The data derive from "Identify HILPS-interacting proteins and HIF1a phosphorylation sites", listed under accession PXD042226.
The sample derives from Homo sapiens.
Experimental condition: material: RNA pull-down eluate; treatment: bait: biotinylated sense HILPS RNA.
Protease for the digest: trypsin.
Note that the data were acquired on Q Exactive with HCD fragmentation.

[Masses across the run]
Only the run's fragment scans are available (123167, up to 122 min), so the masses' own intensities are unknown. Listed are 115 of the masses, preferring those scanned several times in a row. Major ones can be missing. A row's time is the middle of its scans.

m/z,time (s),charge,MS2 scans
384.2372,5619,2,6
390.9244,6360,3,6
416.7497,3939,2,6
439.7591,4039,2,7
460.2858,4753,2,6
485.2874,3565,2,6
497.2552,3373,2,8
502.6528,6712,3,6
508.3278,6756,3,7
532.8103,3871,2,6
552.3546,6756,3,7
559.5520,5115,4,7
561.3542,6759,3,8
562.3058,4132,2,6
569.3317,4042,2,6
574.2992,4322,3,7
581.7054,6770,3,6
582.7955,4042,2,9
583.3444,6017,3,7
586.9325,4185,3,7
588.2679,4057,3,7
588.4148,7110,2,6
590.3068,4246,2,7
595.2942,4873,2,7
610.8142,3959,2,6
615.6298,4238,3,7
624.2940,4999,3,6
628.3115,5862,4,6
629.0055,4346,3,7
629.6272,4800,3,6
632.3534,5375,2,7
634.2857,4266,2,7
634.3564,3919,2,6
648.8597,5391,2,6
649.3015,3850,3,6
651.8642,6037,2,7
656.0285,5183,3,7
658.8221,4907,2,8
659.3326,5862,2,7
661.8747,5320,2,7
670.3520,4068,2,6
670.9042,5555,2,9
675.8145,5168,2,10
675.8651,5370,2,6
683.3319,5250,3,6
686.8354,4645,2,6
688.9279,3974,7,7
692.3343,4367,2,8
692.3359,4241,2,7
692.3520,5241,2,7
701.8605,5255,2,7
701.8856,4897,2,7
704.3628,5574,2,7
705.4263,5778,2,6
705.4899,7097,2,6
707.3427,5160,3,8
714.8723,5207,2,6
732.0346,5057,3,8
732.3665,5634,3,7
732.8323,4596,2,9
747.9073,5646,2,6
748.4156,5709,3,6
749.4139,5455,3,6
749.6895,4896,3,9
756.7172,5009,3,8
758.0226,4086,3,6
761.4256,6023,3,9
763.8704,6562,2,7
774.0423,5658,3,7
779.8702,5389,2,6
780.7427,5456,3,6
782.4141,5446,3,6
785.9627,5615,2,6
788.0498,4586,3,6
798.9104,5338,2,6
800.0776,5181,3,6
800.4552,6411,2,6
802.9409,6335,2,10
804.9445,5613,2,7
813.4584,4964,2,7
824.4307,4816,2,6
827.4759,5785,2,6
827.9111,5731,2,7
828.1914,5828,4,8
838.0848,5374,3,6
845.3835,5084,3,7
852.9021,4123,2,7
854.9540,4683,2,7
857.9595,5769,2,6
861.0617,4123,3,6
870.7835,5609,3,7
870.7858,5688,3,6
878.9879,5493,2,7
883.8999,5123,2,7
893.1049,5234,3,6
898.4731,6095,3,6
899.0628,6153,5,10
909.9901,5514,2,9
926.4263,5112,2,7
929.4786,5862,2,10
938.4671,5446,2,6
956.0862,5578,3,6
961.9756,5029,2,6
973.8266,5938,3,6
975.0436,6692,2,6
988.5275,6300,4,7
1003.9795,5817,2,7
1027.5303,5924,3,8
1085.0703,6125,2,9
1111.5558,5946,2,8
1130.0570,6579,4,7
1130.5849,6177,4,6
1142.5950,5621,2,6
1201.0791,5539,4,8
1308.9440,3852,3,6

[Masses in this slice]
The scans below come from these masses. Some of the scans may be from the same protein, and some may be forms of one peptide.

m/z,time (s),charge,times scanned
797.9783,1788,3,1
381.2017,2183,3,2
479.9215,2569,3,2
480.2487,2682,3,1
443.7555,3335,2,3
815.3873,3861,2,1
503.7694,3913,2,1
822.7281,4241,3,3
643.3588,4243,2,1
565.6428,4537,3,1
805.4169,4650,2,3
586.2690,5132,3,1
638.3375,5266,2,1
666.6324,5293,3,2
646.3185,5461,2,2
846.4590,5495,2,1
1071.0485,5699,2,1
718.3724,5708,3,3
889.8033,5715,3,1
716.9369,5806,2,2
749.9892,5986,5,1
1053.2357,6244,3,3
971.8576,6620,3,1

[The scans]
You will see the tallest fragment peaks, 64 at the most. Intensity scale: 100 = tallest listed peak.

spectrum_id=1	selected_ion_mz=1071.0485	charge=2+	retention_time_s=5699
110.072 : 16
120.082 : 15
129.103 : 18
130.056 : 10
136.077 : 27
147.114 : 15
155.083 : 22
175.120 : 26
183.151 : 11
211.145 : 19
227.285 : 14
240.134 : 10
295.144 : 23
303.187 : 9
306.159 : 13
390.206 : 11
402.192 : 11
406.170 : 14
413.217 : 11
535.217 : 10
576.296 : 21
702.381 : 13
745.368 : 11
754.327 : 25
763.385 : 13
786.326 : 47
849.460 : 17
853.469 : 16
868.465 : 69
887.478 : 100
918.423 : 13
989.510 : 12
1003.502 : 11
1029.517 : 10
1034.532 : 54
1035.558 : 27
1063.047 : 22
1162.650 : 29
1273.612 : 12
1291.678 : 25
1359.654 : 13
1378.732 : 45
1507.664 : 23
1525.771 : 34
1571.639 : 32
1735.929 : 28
Interpreted peaks: 175.120 -> y1 +R | 390.206 -> y4 +SGA | 576.296 -> y5 +W | 887.478 -> y8 +PTL | 1034.532 -> y9 +F | 1162.650 -> y10 +K | 1291.678 -> y11 +E | 1378.732 -> y12 +S | 1525.771 -> y13 +F | 1735.929 -> y15 +PL | 868.465 -> y15^2+ | 989.510 -> y18^2+ +GGQ | 406.170 -> b4 | 763.385 -> b7 +PLF | 745.368 -> b7-H2O | 183.151 -> int. PL-CO | 211.145 -> int. PL | 702.381 -> int. PLFSEK | 120.082 -> Imm-F | 136.077 -> Imm-Y
ID: YGGQPLFSEKFPTLWSGAR [99%]

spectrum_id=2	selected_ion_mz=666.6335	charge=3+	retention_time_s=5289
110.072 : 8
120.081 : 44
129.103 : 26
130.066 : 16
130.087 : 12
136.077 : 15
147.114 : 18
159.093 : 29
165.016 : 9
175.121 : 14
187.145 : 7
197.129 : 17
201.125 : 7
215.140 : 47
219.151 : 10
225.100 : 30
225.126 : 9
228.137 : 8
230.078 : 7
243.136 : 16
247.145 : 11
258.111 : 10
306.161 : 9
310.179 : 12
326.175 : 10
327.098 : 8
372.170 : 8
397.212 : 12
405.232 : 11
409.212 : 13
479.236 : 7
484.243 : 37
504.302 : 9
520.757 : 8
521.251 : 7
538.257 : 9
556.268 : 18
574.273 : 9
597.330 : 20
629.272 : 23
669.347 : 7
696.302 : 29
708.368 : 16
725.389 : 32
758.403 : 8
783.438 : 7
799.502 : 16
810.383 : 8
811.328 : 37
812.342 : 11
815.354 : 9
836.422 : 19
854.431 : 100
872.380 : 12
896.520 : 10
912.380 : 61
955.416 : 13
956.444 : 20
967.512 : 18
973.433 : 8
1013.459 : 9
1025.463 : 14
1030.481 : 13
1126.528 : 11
Interpreted peaks: no ion series assigned
ID: not identified

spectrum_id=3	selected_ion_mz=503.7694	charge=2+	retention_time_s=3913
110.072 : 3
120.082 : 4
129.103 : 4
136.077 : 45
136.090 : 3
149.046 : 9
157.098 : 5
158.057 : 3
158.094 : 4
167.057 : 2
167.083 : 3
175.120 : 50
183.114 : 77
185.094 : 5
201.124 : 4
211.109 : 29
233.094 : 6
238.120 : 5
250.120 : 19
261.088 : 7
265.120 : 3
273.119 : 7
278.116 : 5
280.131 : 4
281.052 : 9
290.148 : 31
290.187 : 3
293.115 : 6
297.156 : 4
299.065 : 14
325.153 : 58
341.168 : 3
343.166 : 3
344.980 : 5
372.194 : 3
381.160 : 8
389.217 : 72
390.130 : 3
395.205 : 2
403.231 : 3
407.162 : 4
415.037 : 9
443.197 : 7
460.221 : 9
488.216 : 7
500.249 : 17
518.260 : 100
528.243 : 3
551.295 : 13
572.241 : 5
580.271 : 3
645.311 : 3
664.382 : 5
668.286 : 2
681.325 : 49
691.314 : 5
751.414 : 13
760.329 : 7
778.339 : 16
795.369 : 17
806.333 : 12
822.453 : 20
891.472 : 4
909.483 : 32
Interpreted peaks: 175.120 -> y1 +R | 395.205 -> y3 +GY | 551.295 -> y5 +GV | 664.382 -> y6 +L | 751.414 -> y7 +S | 822.453 -> y8 +A | 909.483 -> y9 +S | 185.094 -> b2 +PS | 343.166 -> b4 +AS | 158.094 -> y1-NH3 | 891.472 -> y9-H2O | 167.083 -> b2-H2O | 238.120 -> b3-H2O | 325.153 -> b4-H2O | 157.098 -> a2 | 136.077 -> Imm-Y
ID: PSASLGVGYR [99%]

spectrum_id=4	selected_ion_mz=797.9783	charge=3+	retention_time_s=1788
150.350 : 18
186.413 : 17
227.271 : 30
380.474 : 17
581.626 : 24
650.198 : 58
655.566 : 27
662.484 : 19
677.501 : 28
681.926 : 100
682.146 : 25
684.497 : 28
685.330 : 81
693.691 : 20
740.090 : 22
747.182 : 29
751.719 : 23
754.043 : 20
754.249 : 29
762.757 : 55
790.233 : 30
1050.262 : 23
Interpreted peaks: no ion series assigned
ID: unidentified

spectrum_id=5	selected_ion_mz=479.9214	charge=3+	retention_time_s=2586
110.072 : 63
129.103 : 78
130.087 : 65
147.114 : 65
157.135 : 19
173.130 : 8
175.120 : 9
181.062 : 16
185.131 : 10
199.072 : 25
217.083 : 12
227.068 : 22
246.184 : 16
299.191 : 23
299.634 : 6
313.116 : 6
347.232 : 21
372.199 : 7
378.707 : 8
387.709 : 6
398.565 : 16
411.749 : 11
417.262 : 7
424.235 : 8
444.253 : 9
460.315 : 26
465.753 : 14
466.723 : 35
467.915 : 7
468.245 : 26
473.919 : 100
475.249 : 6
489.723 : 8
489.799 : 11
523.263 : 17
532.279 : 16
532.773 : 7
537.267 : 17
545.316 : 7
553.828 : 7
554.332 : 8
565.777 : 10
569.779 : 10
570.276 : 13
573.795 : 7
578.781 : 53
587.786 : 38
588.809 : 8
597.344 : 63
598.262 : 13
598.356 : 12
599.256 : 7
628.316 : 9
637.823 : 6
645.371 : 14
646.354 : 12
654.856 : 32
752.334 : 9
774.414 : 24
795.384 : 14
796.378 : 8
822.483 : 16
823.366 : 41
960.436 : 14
Interpreted peaks: 147.114 -> y1 +K | 246.184 -> y2 +V | 347.232 -> y3 +T | 460.315 -> y4 +L | 299.191 -> y5^2+ +H | 822.483 -> y8 +PGA | 411.749 -> y8^2+ | 489.799 -> y9^2+ +R | 553.828 -> y10^2+ +Q | 597.344 -> y11^2+ +S | 398.565 -> y11^3+ | 654.856 -> y12^2+ +D | 489.723 -> b9^2+ | 129.103 -> y1-H2O | 130.087 -> y1-NH3 | 545.316 -> y10-NH3^2+ | 646.354 -> y12-NH3^2+ | 227.068 -> b2-H2O | 598.262 -> b5-H2O | 299.634 -> b5-H2O^2+ | 752.334 -> b7-H2O | 823.366 -> b8-H2O | 960.436 -> b9-H2O | 537.267 -> b10-H2O^2+ | 587.786 -> b11-H2O^2+ | 637.823 -> b12-NH3^2+ | 217.083 -> a2 | 473.919 -> precursor-H2O^3+ | 372.199 -> int. SQR | 110.072 -> Imm-H | 554.332 -> y10^2+ iso1
ID: EDSQRPGAHLTVK [99%]

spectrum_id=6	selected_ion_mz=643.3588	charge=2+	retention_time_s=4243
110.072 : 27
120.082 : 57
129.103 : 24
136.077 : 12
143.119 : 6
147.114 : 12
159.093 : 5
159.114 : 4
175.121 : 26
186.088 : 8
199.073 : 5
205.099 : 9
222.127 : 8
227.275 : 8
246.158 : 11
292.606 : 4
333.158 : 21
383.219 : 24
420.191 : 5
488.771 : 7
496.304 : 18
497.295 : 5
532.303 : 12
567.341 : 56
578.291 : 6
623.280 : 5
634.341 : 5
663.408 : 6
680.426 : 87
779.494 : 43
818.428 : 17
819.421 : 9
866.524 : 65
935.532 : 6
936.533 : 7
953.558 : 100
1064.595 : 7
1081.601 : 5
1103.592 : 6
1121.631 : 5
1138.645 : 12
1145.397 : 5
Interpreted peaks: 175.121 -> y1 +R | 246.158 -> y2 +A | 383.219 -> y3 +H | 496.304 -> y4 +I | 567.341 -> y5 +A | 680.426 -> y6 +L | 779.494 -> y7 +V | 866.524 -> y8 +S | 953.558 -> y9 +S | 1138.645 -> y11 +GQ | 205.099 -> b2 +FG | 333.158 -> b3 +Q | 420.191 -> b4 +S | 936.533 -> y9-NH3 | 1064.595 -> y10-NH3 | 186.088 -> int. GQ | 110.072 -> Imm-H | 120.082 -> Imm-F
ID: FGQSSVLAIHAR [99%]

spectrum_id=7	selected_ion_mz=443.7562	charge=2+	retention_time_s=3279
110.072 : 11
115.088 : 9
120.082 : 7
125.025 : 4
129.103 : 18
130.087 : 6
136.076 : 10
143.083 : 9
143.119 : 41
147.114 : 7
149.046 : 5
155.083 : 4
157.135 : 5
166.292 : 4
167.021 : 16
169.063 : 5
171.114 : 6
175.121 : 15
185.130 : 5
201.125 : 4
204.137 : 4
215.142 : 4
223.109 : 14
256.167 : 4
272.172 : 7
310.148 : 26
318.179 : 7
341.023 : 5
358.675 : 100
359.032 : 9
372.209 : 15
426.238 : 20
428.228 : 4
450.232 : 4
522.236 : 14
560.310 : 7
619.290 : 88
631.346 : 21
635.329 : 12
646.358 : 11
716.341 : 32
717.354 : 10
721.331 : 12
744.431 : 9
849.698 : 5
Interpreted peaks: 147.114 -> y1 +K | 204.137 -> y2 +G | 318.179 -> y3 +N | 560.310 -> y5 +Q[+0.9840]L | 631.346 -> y6 +A | 744.431 -> y7 +I | 143.083 -> b2 +AA | 256.167 -> b3 +I | 129.103 -> y1-H2O | 130.087 -> y1-NH3 | 115.088 -> a2
ID: AAIAQ[+0.9840]LNGK [75%] or AAIAQLN[+0.9840]GK [15%]

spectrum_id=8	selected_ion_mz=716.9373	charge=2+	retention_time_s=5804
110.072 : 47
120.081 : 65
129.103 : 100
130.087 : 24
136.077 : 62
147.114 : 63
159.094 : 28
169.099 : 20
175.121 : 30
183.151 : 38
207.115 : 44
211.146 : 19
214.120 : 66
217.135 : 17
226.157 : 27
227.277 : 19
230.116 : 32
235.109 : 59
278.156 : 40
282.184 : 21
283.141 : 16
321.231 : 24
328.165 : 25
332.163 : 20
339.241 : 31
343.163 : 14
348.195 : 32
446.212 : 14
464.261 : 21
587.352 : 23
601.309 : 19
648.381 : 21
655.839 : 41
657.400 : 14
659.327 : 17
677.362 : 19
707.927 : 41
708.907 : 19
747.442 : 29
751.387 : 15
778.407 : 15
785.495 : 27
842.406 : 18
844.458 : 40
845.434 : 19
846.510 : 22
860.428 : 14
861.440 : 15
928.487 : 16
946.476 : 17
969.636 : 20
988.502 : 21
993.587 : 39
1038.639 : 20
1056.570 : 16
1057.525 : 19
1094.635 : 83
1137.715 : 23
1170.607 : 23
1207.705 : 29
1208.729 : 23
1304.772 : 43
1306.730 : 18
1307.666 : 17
Interpreted peaks: 147.114 -> y1 +K | 278.156 -> y2 +M | 464.261 -> y4 +SV | 648.381 -> y6 +LA | 747.442 -> y7 +V | 846.510 -> y8 +V | 993.587 -> y9 +F | 1094.635 -> y10 +T | 1207.705 -> y11 +I | 1304.772 -> y12 +P | 226.157 -> b2 +KP | 339.241 -> b3 +I | 587.352 -> b5 +TF | 785.495 -> b7 +VV | 129.103 -> y1-H2O | 130.087 -> y1-NH3 | 321.231 -> b3-H2O | 1038.639 -> b10-H2O | 1137.715 -> b11-H2O | 707.927 -> precursor-H2O^2+ | 348.195 -> int. TFV | 657.400 -> int. PITFVV | 120.081 -> Imm-F
ID: KPITFVVLASVMK [99%]

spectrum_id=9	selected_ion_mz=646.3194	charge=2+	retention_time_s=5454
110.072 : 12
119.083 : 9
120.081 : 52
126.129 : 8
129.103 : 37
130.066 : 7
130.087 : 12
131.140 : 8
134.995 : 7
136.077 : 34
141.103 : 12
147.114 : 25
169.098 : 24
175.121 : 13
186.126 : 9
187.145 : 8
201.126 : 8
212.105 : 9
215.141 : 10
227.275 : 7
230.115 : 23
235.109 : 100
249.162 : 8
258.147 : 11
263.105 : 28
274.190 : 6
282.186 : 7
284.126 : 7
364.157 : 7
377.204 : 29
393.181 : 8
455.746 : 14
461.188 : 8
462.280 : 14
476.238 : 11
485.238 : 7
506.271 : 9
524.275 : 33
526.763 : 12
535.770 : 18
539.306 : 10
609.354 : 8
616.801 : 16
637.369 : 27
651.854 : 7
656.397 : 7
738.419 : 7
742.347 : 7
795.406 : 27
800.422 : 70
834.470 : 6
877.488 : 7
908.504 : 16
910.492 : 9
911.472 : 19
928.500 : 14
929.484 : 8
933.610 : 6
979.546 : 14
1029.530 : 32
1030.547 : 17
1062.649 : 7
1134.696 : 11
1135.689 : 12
Interpreted peaks: 147.114 -> y1 +K | 377.204 -> y3 +TE | 524.275 -> y4 +F | 800.422 -> y6 +YI | 1029.530 -> y8 +TQ | 263.105 -> b2 +DF | 129.103 -> y1-H2O | 130.087 -> y1-NH3 | 258.147 -> y2-H2O | 235.109 -> a2 | 212.105 -> int. TQ-H2O | 230.115 -> int. TQ | 393.181 -> int. TQY | 120.081 -> Imm-F | 136.077 -> Imm-Y
ID: DFTQYIFTEK [99%]

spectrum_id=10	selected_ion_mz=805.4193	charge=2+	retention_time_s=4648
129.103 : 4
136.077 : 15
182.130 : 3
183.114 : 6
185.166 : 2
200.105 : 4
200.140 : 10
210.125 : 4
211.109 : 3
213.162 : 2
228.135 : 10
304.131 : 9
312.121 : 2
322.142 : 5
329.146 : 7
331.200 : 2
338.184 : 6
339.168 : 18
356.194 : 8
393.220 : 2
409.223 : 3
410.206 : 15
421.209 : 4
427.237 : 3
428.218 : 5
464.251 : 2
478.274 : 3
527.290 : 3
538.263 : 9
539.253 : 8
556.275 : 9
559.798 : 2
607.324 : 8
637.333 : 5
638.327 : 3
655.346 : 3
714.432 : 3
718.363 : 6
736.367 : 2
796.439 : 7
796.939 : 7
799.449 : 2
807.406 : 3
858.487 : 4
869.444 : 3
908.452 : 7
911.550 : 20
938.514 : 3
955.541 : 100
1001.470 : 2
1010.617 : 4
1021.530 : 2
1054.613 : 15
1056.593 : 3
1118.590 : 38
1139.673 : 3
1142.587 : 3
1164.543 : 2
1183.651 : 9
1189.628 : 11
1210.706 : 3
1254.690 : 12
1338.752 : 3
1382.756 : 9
Interpreted peaks: 338.184 -> y2 +YR | 607.324 -> y5 +PAT | 736.367 -> y6 +Q[+0.9840] | 807.406 -> y7 +A | 908.452 -> y8 +T | 1021.530 -> y9 +L | 1118.590 -> y10 +P | 559.798 -> y10^2+ | 1189.628 -> y11 +A | 322.142 -> b3 +ASY | 421.209 -> b4 +V | 304.131 -> b3-H2O | 136.077 -> Imm-Y
ID: ASYVAPLTAQ[+0.9840]PATYR [99%]

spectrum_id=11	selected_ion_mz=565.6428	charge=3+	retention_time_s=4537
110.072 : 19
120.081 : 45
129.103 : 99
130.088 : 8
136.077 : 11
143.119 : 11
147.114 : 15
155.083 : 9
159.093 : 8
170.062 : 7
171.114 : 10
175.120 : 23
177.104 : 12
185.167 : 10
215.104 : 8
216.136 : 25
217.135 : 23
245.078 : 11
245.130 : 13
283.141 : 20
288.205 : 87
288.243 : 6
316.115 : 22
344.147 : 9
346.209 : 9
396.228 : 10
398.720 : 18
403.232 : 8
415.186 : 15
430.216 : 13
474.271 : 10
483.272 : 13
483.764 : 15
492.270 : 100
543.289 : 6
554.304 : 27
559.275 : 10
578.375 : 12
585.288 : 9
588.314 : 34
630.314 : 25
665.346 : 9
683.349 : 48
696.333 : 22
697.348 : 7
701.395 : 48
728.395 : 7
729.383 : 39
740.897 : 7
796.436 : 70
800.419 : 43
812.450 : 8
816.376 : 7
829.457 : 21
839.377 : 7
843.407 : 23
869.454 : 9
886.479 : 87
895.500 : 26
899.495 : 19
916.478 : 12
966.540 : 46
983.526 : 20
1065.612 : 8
Interpreted peaks: 147.114 -> y1 +K | 346.209 -> y3 +QA | 483.272 -> y4 +H | 554.304 -> y5 +A | 683.349 -> y6 +Q[+0.9840] | 796.436 -> y7 +L | 398.720 -> y7^2+ | 895.500 -> y8 +V | 966.540 -> y9 +A | 1065.612 -> y10 +V | 216.136 -> b2 +SK | 559.275 -> b5 +VDE | 630.314 -> b6 +A | 729.383 -> b7 +V | 800.419 -> b8 +A | 899.495 -> b9 +V | 129.103 -> y1-H2O | 130.088 -> y1-NH3 | 316.115 -> int. DEA | 344.147 -> int. VDE | 415.186 -> int. VDEA | 110.072 -> Imm-H
ID: SKVDEAVAVLQ[+0.9840]AHQAK [99%]

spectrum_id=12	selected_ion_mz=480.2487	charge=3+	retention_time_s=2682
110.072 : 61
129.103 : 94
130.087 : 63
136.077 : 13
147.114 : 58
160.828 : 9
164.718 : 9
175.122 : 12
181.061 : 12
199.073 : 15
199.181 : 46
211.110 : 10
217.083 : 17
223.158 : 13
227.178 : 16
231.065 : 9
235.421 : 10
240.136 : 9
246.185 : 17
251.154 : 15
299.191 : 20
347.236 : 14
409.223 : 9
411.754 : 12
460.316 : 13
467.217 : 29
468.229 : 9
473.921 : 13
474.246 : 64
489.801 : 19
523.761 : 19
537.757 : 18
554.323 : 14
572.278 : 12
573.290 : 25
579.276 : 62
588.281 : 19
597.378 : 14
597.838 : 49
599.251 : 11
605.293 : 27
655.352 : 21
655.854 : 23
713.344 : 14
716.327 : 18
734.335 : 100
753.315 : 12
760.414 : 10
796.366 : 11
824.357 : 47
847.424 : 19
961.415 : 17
Against scan 5, the neutral mass is about 0.98 Da heavier. Shared peaks include scan 5's y1, y2, y3, y4, y5^2+, y8^2+ and y9^2+. Moved by the same mass, divided by the ion's charge: scan 5's y10^2+ to 554.323, y11^2+ to 597.838, y12^2+ to 655.352.
Interpreted peaks: 147.114 -> y1 +K | 246.185 -> y2 +V | 347.236 -> y3 +T | 460.316 -> y4 +L | 597.378 -> y5 +H | 299.191 -> y5^2+ | 411.754 -> y8^2+ +PGA | 489.801 -> y9^2+ +R | 554.323 -> y10^2+ +Q[+0.9840] | 597.838 -> y11^2+ +S | 655.352 -> y12^2+ +D | 129.103 -> y1-H2O | 130.087 -> y1-NH3 | 599.251 -> b5-H2O | 753.315 -> b7-H2O | 824.357 -> b8-H2O | 961.415 -> b9-H2O | 537.757 -> b10-H2O^2+ | 588.281 -> b11-H2O^2+ | 217.083 -> a2 | 474.246 -> precursor-H2O^3+ | 223.158 -> int. HL-CO | 251.154 -> int. HL | 110.072 -> Imm-H | 655.854 -> y12^2+ iso1
ID: EDSQ[+0.9840]RPGAHLTVK [99%]

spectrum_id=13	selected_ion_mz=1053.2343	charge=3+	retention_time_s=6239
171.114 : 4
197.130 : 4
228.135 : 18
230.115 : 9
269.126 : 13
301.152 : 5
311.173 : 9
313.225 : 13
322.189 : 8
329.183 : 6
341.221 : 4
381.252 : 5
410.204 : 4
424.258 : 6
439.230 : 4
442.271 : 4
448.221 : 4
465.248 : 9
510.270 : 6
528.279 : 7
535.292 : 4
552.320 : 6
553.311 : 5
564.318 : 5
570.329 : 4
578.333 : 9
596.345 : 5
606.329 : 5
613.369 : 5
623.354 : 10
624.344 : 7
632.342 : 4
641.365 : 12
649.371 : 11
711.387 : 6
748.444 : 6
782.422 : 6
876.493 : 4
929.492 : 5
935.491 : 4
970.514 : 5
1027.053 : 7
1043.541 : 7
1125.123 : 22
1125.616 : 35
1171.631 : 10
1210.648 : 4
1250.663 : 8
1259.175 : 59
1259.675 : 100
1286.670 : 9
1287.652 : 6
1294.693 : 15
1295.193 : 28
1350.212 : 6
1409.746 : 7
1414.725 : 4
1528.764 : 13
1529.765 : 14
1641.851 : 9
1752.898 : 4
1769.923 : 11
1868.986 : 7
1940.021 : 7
Interpreted peaks: 322.189 -> y2 +FR | 564.318 -> y4 +LE | 711.387 -> y5 +F | 782.422 -> y6 +A | 929.492 -> y7 +F | 465.248 -> y7^2+ | 1043.541 -> y8 +N | 1171.631 -> y9 +K | 1286.670 -> y10 +D | 1414.725 -> y11 +Q | 1528.764 -> y12 +N | 1641.851 -> y13 +I | 1769.923 -> y14 +Q | 1868.986 -> y15 +V | 1940.021 -> y16 +A | 970.514 -> y16^2+ | 1027.053 -> y17^2+ +L | 1125.123 -> y19^2+ +PV | 1210.648 -> y21^2+ +GN | 1259.175 -> y22^2+ +P | 1294.693 -> y23^2+ +A | 171.114 -> b2 +LG | 228.135 -> b3 +G | 341.221 -> b4 +L | 442.271 -> b5 +T | 570.329 -> b6 +Q | 641.365 -> b7 +A | 1752.898 -> y14-NH3 | 1250.663 -> y22-NH3^2+ | 1350.212 -> y24-NH3^2+ | 424.258 -> b5-H2O | 552.320 -> b6-H2O | 623.354 -> b7-H2O | 624.344 -> b7-NH3 | 1409.746 -> b27-H2O^2+ | 313.225 -> a4 | 613.369 -> a7 | 197.130 -> int. PV | 230.115 -> int. TQ | 269.126 -> int. PGN | 301.152 -> int. TQA | 311.173 -> int. NPV | 329.183 -> int. GGLT | 381.252 -> int. PVLA | 578.333 -> int. PGNPVL | 1125.616 -> y19^2+ iso1 | 1259.675 -> y22^2+ iso1 | 1295.193 -> y23^2+ iso1 | 1529.765 -> y12 iso1
ID: LGGLTQAPGNPVLAVQINQDKNFAFLEFR [99%]

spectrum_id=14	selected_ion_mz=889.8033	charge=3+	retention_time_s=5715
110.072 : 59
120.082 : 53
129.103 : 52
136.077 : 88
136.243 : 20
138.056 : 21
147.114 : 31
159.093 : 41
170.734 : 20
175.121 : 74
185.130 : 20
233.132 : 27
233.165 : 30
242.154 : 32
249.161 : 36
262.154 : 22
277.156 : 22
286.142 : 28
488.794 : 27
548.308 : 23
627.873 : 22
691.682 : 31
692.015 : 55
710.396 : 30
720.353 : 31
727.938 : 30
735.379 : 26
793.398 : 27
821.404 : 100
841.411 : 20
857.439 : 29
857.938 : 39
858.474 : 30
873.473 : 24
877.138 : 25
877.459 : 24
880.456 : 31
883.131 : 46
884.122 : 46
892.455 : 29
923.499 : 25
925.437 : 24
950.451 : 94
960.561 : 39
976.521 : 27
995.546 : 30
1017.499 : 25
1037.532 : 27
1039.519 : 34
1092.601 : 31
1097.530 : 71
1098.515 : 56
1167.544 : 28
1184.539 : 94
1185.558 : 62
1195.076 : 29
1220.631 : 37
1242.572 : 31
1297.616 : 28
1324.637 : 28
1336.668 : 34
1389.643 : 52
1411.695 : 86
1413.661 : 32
Interpreted peaks: 175.121 -> y1 +R | 720.353 -> y6 | 821.404 -> y7 +T | 950.451 -> y8 +E | 1097.530 -> y9 +F | 1184.539 -> y10 +S | 1297.616 -> y11 +L | 1411.695 -> y13 +GG | 627.873 -> b10^2+ | 858.474 -> b15^2+ | 1167.544 -> y10-NH3 | 1336.668 -> y12-H2O | 735.379 -> b6-H2O | 488.794 -> b8-H2O^2+ | 883.131 -> precursor-H2O^3+ | 120.082 -> Imm-F
ID: EPEQLRKLFIGGLSFETTDESLR via the M+2 peak [85%]

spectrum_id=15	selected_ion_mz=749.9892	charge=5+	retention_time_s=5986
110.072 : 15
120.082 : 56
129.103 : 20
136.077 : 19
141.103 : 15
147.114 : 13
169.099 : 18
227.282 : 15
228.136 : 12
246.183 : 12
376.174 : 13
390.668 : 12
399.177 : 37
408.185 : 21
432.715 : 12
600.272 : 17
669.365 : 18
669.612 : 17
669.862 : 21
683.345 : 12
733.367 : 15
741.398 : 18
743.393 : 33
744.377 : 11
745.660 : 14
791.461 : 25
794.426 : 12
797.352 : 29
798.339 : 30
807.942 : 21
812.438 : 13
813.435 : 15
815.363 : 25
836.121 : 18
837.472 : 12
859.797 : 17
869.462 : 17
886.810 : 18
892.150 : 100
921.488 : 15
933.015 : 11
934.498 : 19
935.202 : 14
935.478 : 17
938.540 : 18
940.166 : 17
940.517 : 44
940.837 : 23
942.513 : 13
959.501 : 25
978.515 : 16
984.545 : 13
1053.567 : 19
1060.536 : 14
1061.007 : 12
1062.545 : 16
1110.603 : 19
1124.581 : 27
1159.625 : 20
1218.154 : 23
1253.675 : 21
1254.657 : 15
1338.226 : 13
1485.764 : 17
Interpreted peaks: 147.114 -> y1 +K | 246.183 -> y2 +V | 791.461 -> y7 | 938.540 -> y8 +F | 1485.764 -> y12 | 743.393 -> y12^2+ | 1053.567 -> y17^2+ | 1218.154 -> y20^2+ +SEL | 812.438 -> y20^3+ | 1253.675 -> y21^2+ +A | 836.121 -> y21^3+ | 859.797 -> y22^3+ +A | 892.150 -> y23^3+ +P | 940.166 -> y25^3+ +GS | 600.272 -> b5 | 815.363 -> b7 +NT | 129.103 -> y1-H2O | 921.488 -> y8-NH3 | 797.352 -> b7-H2O | 798.339 -> b7-NH3 | 141.103 -> int. PA-CO | 169.099 -> int. PA | 110.072 -> Imm-H | 120.082 -> Imm-F | 136.077 -> Imm-Y
ID: QEVENNTLGSPAASELLEHLKPTYWFSAHLHVK [90%]

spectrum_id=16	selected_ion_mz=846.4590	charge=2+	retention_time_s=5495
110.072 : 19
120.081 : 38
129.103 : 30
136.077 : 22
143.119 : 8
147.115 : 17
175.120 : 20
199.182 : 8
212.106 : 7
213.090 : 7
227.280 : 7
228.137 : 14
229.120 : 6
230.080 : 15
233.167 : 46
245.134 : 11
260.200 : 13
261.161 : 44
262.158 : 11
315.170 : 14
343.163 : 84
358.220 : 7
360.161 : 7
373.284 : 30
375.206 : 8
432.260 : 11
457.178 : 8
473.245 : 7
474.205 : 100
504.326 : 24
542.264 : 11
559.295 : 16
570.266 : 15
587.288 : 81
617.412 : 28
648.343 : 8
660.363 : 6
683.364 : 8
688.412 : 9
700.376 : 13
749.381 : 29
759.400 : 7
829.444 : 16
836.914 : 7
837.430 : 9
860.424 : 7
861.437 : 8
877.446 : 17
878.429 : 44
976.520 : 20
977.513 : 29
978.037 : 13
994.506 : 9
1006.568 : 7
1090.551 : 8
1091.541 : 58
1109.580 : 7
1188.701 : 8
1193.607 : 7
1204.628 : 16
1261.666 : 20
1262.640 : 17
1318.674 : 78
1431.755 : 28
Interpreted peaks: 175.120 -> y1 +R | 432.260 -> y4 +SGL | 648.343 -> y6 +SE | 749.381 -> y7 +T | 878.429 -> y8 +Q[+0.9840] | 1091.541 -> y10 +NV | 1204.628 -> y11 +L | 1318.674 -> y13 +GG | 1431.755 -> y14 +I | 261.161 -> b2 +LF | 860.424 -> y8-H2O | 233.167 -> a2 | 228.137 -> int. IGG | 343.163 -> int. NVQ[+0.9840] | 375.206 -> int. FIGG | 120.081 -> Imm-F
ID: LFIGGLNVQ[+0.9840]TSESGLR [60%] or LFIGGLN[+0.9840]VQTSESGLR [35%]

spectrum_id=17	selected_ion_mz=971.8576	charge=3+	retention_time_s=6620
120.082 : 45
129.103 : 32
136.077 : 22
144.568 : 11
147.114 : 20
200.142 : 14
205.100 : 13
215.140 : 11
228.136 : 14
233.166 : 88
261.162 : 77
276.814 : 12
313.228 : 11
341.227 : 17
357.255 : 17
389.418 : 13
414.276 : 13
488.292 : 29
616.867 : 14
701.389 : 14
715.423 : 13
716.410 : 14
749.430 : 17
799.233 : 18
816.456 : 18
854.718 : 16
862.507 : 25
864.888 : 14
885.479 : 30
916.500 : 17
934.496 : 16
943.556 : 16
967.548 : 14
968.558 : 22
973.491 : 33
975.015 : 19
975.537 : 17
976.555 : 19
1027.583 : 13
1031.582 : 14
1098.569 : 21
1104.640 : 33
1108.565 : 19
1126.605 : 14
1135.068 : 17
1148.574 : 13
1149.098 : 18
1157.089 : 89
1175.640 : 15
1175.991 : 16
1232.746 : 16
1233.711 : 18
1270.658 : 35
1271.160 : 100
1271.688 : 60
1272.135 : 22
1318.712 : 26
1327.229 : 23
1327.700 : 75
Interpreted peaks: 147.114 -> y1 +K | 357.255 -> y3 +PL | 414.276 -> y4 +G | 749.430 -> y7 +TSF | 862.507 -> y8 +L | 1104.640 -> y10 +EL | 1232.746 -> y11 +K | 616.867 -> y11^2+ | 1108.565 -> y19^2+ | 1157.089 -> y20^2+ +P | 1270.658 -> y23^2+ +GGL | 1327.229 -> y24^2+ +I | 261.162 -> b2 +LF | 488.292 -> b5 +IGG | 975.537 -> b9 | 1327.700 -> b24^2+ | 129.103 -> y1-H2O | 1148.574 -> y20-NH3^2+ | 1318.712 -> y24-NH3^2+ | 233.166 -> a2 | 200.142 -> int. LN-CO | 205.100 -> int. FG | 215.140 -> int. LT | 228.136 -> int. LN | 120.082 -> Imm-F | 136.077 -> Imm-Y | 1271.160 -> y23^2+ iso1
ID: LFIGGLPNYLNDDQVKELLTSFGPLK plus a sodium ion in place of a proton (+21.982 Da), site not determined [90%]

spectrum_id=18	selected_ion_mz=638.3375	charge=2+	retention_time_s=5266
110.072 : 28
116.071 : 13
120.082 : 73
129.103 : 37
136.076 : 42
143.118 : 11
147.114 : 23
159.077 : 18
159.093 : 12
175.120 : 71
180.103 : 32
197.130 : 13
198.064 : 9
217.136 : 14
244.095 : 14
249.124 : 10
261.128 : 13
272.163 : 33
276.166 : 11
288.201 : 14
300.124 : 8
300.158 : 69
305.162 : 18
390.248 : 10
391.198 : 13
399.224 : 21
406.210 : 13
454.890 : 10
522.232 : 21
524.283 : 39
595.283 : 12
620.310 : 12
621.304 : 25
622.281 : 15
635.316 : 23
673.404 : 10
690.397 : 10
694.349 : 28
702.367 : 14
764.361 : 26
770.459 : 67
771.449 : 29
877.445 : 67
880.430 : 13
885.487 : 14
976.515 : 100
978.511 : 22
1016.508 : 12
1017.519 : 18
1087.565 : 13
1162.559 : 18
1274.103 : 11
Interpreted peaks: 175.120 -> y1 +R | 391.198 -> y3 +TD | 522.232 -> y4 +M | 635.316 -> y5 +I | 764.361 -> y6 +E | 877.445 -> y7 +I | 976.515 -> y8 +V | 1162.559 -> y9 +E[+57.0215] | 300.158 -> b2 +IE[+57.0215] | 399.224 -> b3 +V | 885.487 -> b7 | 272.163 -> a2
ID: IE[+57.0215]VIEIMTDR [65%] or [+57.0215]-IEVIEIMTDR [25%]

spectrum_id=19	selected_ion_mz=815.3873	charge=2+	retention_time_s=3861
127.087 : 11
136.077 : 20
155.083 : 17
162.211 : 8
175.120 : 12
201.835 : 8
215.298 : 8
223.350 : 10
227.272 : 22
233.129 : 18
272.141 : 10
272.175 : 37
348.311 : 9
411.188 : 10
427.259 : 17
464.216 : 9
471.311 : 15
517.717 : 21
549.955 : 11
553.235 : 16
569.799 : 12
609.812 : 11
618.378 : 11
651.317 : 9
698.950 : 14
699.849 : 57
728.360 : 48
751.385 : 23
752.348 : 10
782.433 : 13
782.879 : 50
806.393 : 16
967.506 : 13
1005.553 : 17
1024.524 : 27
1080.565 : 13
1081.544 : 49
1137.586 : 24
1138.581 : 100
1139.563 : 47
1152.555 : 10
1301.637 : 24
Interpreted peaks: 175.120 -> y1 +R | 272.175 -> y2 +P | 471.311 -> y4 +AK | 618.378 -> y5 +F | 967.506 -> y8 +GQ[+0.9840]Y | 1024.524 -> y9 +G | 1081.544 -> y10 +G | 1138.581 -> y11 +G | 569.799 -> y11^2+ | 1301.637 -> y12 +Y | 651.317 -> y12^2+ | 699.849 -> y13^2+ +P | 728.360 -> y14^2+ +G | 806.393 -> precursor-H2O^2+ | 127.087 -> int. GP-CO | 155.083 -> int. GP | 136.077 -> Imm-Y
ID: SSGPYGGGGQ[+0.9840]YFAKPR [70%]

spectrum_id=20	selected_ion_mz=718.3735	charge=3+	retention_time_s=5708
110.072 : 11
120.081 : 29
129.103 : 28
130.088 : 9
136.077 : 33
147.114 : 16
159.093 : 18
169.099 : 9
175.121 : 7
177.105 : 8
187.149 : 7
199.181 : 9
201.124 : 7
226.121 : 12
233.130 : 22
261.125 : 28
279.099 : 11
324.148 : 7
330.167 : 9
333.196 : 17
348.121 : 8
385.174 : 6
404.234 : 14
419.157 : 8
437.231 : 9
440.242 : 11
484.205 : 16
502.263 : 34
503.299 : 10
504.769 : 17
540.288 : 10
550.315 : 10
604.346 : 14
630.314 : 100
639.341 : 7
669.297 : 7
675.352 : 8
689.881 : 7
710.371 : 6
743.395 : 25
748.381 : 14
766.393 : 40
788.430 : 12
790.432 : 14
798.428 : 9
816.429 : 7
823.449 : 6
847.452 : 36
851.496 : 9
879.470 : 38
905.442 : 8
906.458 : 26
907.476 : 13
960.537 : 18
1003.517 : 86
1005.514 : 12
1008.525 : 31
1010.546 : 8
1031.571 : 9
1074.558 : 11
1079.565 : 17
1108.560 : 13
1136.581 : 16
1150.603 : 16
Interpreted peaks: 147.114 -> y1 +K | 630.314 -> y5 | 743.395 -> y6 +L | 906.458 -> y7 +Y | 1003.517 -> y8 +P | 502.263 -> y8^2+ | 1074.558 -> y9 +A | 324.148 -> b2 +WH | 437.231 -> b3 +L | 550.315 -> b4 +L | 766.393 -> b6 +SE | 879.470 -> b7 +L | 440.242 -> b7^2+ | 1008.525 -> b8 +E | 504.769 -> b8^2+ | 1079.565 -> b9 +A | 540.288 -> b9^2+ | 1150.603 -> b10 +A | 129.103 -> y1-H2O | 130.088 -> y1-NH3 | 748.381 -> b6-H2O | 169.099 -> int. AP | 201.124 -> int. LS | 226.121 -> int. PQ | 233.130 -> int. PY-CO | 261.125 -> int. PY | 330.167 -> int. LSE | 484.205 -> int. PQEE | 110.072 -> Imm-H | 136.077 -> Imm-Y | 159.093 -> Imm-W
ID: WHLLSELEAAPYLPQEEK [99%]

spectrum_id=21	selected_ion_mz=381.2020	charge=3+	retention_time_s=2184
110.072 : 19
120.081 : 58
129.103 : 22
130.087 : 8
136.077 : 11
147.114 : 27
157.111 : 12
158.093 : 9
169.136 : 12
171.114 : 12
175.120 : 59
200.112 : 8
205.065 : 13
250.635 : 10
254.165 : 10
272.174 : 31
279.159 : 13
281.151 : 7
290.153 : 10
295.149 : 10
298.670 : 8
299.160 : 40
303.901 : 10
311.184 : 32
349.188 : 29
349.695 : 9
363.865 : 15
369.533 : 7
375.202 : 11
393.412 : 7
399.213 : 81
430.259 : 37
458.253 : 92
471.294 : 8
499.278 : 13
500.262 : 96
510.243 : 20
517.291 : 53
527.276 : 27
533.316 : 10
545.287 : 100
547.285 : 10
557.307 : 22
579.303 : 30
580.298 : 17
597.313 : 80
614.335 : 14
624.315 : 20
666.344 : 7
Interpreted peaks: 175.120 -> y1 +R | 399.213 -> y3 +SH | 200.112 -> y3^2+ | 500.262 -> y4 +T | 250.635 -> y4^2+ | 597.313 -> y5 +P | 299.160 -> y5^2+ | 254.165 -> b2 +RP | 311.184 -> b3 +G | 458.253 -> b4 +F | 545.287 -> b5 +S | 157.111 -> y1-H2O | 158.093 -> y1-NH3 | 295.149 -> y2-NH3 | 579.303 -> y5-H2O | 290.153 -> y5-H2O^2+ | 666.344 -> y6-H2O | 527.276 -> b5-H2O | 430.259 -> a4 | 517.291 -> a5 | 375.202 -> precursor-H2O^3+ | 110.072 -> Imm-H | 120.081 -> Imm-F
ID: RPGFSPTSHR [99%]

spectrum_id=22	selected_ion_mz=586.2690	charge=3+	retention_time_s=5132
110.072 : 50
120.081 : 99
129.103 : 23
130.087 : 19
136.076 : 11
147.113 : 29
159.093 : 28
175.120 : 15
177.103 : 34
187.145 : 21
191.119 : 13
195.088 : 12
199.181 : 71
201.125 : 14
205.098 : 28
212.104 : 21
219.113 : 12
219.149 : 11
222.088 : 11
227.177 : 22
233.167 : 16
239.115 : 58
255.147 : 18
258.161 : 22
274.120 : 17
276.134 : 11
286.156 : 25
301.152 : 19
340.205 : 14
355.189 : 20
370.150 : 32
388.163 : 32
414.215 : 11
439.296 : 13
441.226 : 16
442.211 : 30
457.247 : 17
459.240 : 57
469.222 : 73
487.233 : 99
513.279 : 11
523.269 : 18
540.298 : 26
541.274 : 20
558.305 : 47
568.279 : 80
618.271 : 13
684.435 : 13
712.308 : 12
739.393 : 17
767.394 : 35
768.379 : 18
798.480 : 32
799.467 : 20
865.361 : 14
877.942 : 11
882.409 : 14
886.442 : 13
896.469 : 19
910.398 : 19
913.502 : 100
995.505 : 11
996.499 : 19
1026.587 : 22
Interpreted peaks: no ion series assigned
ID: not identified

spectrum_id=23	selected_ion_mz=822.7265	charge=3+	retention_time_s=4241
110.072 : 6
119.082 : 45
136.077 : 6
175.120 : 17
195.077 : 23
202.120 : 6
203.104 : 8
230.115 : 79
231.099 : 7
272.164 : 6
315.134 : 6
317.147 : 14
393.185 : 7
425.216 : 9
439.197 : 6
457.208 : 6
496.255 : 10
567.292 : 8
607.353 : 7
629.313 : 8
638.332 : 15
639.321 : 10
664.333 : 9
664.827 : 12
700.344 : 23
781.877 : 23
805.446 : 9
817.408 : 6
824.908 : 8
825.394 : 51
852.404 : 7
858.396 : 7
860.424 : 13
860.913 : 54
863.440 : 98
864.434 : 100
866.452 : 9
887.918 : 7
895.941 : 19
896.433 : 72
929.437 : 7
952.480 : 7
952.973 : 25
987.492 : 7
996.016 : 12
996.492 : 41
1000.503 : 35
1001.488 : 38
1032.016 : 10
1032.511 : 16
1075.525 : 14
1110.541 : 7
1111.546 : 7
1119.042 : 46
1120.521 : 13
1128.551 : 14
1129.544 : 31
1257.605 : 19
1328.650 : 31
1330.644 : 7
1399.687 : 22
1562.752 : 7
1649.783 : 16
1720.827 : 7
Interpreted peaks: 175.120 -> y1 +R | 425.216 -> y3 +SY | 496.255 -> y4 +A | 567.292 -> y5 +A | 638.332 -> y6 +A | 863.440 -> y8 +PQ | 1000.503 -> y9 +H | 1129.544 -> y10 +Q[+0.9840] | 1257.605 -> y11 +Q | 629.313 -> y11^2+ | 1328.650 -> y12 +A | 664.827 -> y12^2+ | 1399.687 -> y13 +A | 700.344 -> y13^2+ | 1562.752 -> y14 +Y | 781.877 -> y14^2+ | 1649.783 -> y15 +S | 825.394 -> y15^2+ | 1720.827 -> y16 +A | 860.913 -> y16^2+ | 896.433 -> y17^2+ +A | 952.973 -> y18^2+ +L | 996.492 -> y19^2+ +S | 1032.016 -> y20^2+ +A | 1075.525 -> y21^2+ +S | 1119.042 -> y22^2+ +S | 230.115 -> b2 +TQ | 317.147 -> b3 +S | 817.408 -> b9 | 1111.546 -> y10-H2O | 852.404 -> y16-NH3^2+ | 887.918 -> y17-NH3^2+ | 987.492 -> y19-H2O^2+ | 1110.541 -> y22-NH3^2+ | 457.208 -> b5-H2O | 1120.521 -> b12-H2O | 202.120 -> a2 | 272.164 -> int. ASL | 110.072 -> Imm-H | 136.077 -> Imm-Y | 1032.511 -> y20^2+ iso1
ID: TQSSASLAASYAAQQ[+0.9840]HPQAAASYR [40%] or TQSSASLAASYAAQ[+0.9840]QHPQAAASYR [30%] or TQSSASLAASYAAQQHPQ[+0.9840]AAASYR [30%]

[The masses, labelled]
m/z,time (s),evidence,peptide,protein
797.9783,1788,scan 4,not assigned,-
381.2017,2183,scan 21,RPGFSPTSHR,GTF3C2
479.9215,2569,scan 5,EDSQRPGAHLTVK,HNRNPA1 (or a close relative)
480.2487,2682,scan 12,EDSQ[+0.9840]RPGAHLTVK,HNRNPA1 (or a close relative)
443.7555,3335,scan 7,AAIAQ[+0.9840]LNGK (site uncertain),RBM14
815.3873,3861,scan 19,SSGPYGGGGQ[+0.9840]YFAKPR (uncertain),"HNRNPA1, if the peptide is right"
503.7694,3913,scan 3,PSASLGVGYR,RBM14
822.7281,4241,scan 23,TQSSASLAASYAAQQ[+0.9840]HPQAAASYR (site uncertain),RBM14
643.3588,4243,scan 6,FGQSSVLAIHAR,ZNF768
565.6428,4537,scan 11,SKVDEAVAVLQ[+0.9840]AHQAK,PABPC1 (or a close relative)
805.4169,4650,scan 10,ASYVAPLTAQ[+0.9840]PATYR,RBM14
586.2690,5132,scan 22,not assigned,-
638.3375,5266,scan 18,IE[+57.0215]VIEIMTDR (site uncertain),HNRNPA1 (or a close relative)
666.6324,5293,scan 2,not assigned,-
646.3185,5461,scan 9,DFTQYIFTEK,NAF1
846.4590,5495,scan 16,LFIGGLNVQ[+0.9840]TSESGLR (site uncertain),HNRNPA0
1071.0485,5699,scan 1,YGGQPLFSEKFPTLWSGAR,HNRNPUL2
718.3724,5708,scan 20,WHLLSELEAAPYLPQEEK,GTF3C2
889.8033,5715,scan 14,EPEQLRKLFIGGLSFETTDESLR via the M+2 peak,HNRNPA1 (or a close relative)
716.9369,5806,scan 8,KPITFVVLASVMK,METTL16
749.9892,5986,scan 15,QEVENNTLGSPAASELLEHLKPTYWFSAHLHVK,DBR1
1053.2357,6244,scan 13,LGGLTQAPGNPVLAVQINQDKNFAFLEFR,U2AF2
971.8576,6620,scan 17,LFIGGLPNYLNDDQVKELLTSFGPLK with a sodium ion in place of a proton (+21.982 Da); the site is not settled,U2AF2

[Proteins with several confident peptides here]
- Scans 3, 7, 10 and 23: 4 peptides of RNA-binding protein 14 (RBM14, Q96PK6). These scans cover residues 127-135, 224-238, 253-262 and 518-541 of its 669 residues.
- Scans 5, 12, 14 and 18: 3 peptides of Heterogeneous nuclear ribonucleoprotein A1 (HNRNPA1, P09651). These scans cover residues 9-31, 93-105 and 131-140 of its 372 residues. Each could also come from a close relative. Scan 19 may belong here too.
- Scans 13 and 17: 2 peptides of Splicing factor U2AF 65 kDa subunit (U2AF2, P26368). These scans cover residues 175-203 and 261-286 of its 475 residues.
- Scans 20 and 21: 2 peptides of General transcription factor 3C polypeptide 2 (GTF3C2, Q8WUA4). These scans cover residues 337-354 and 897-906 of its 911 residues.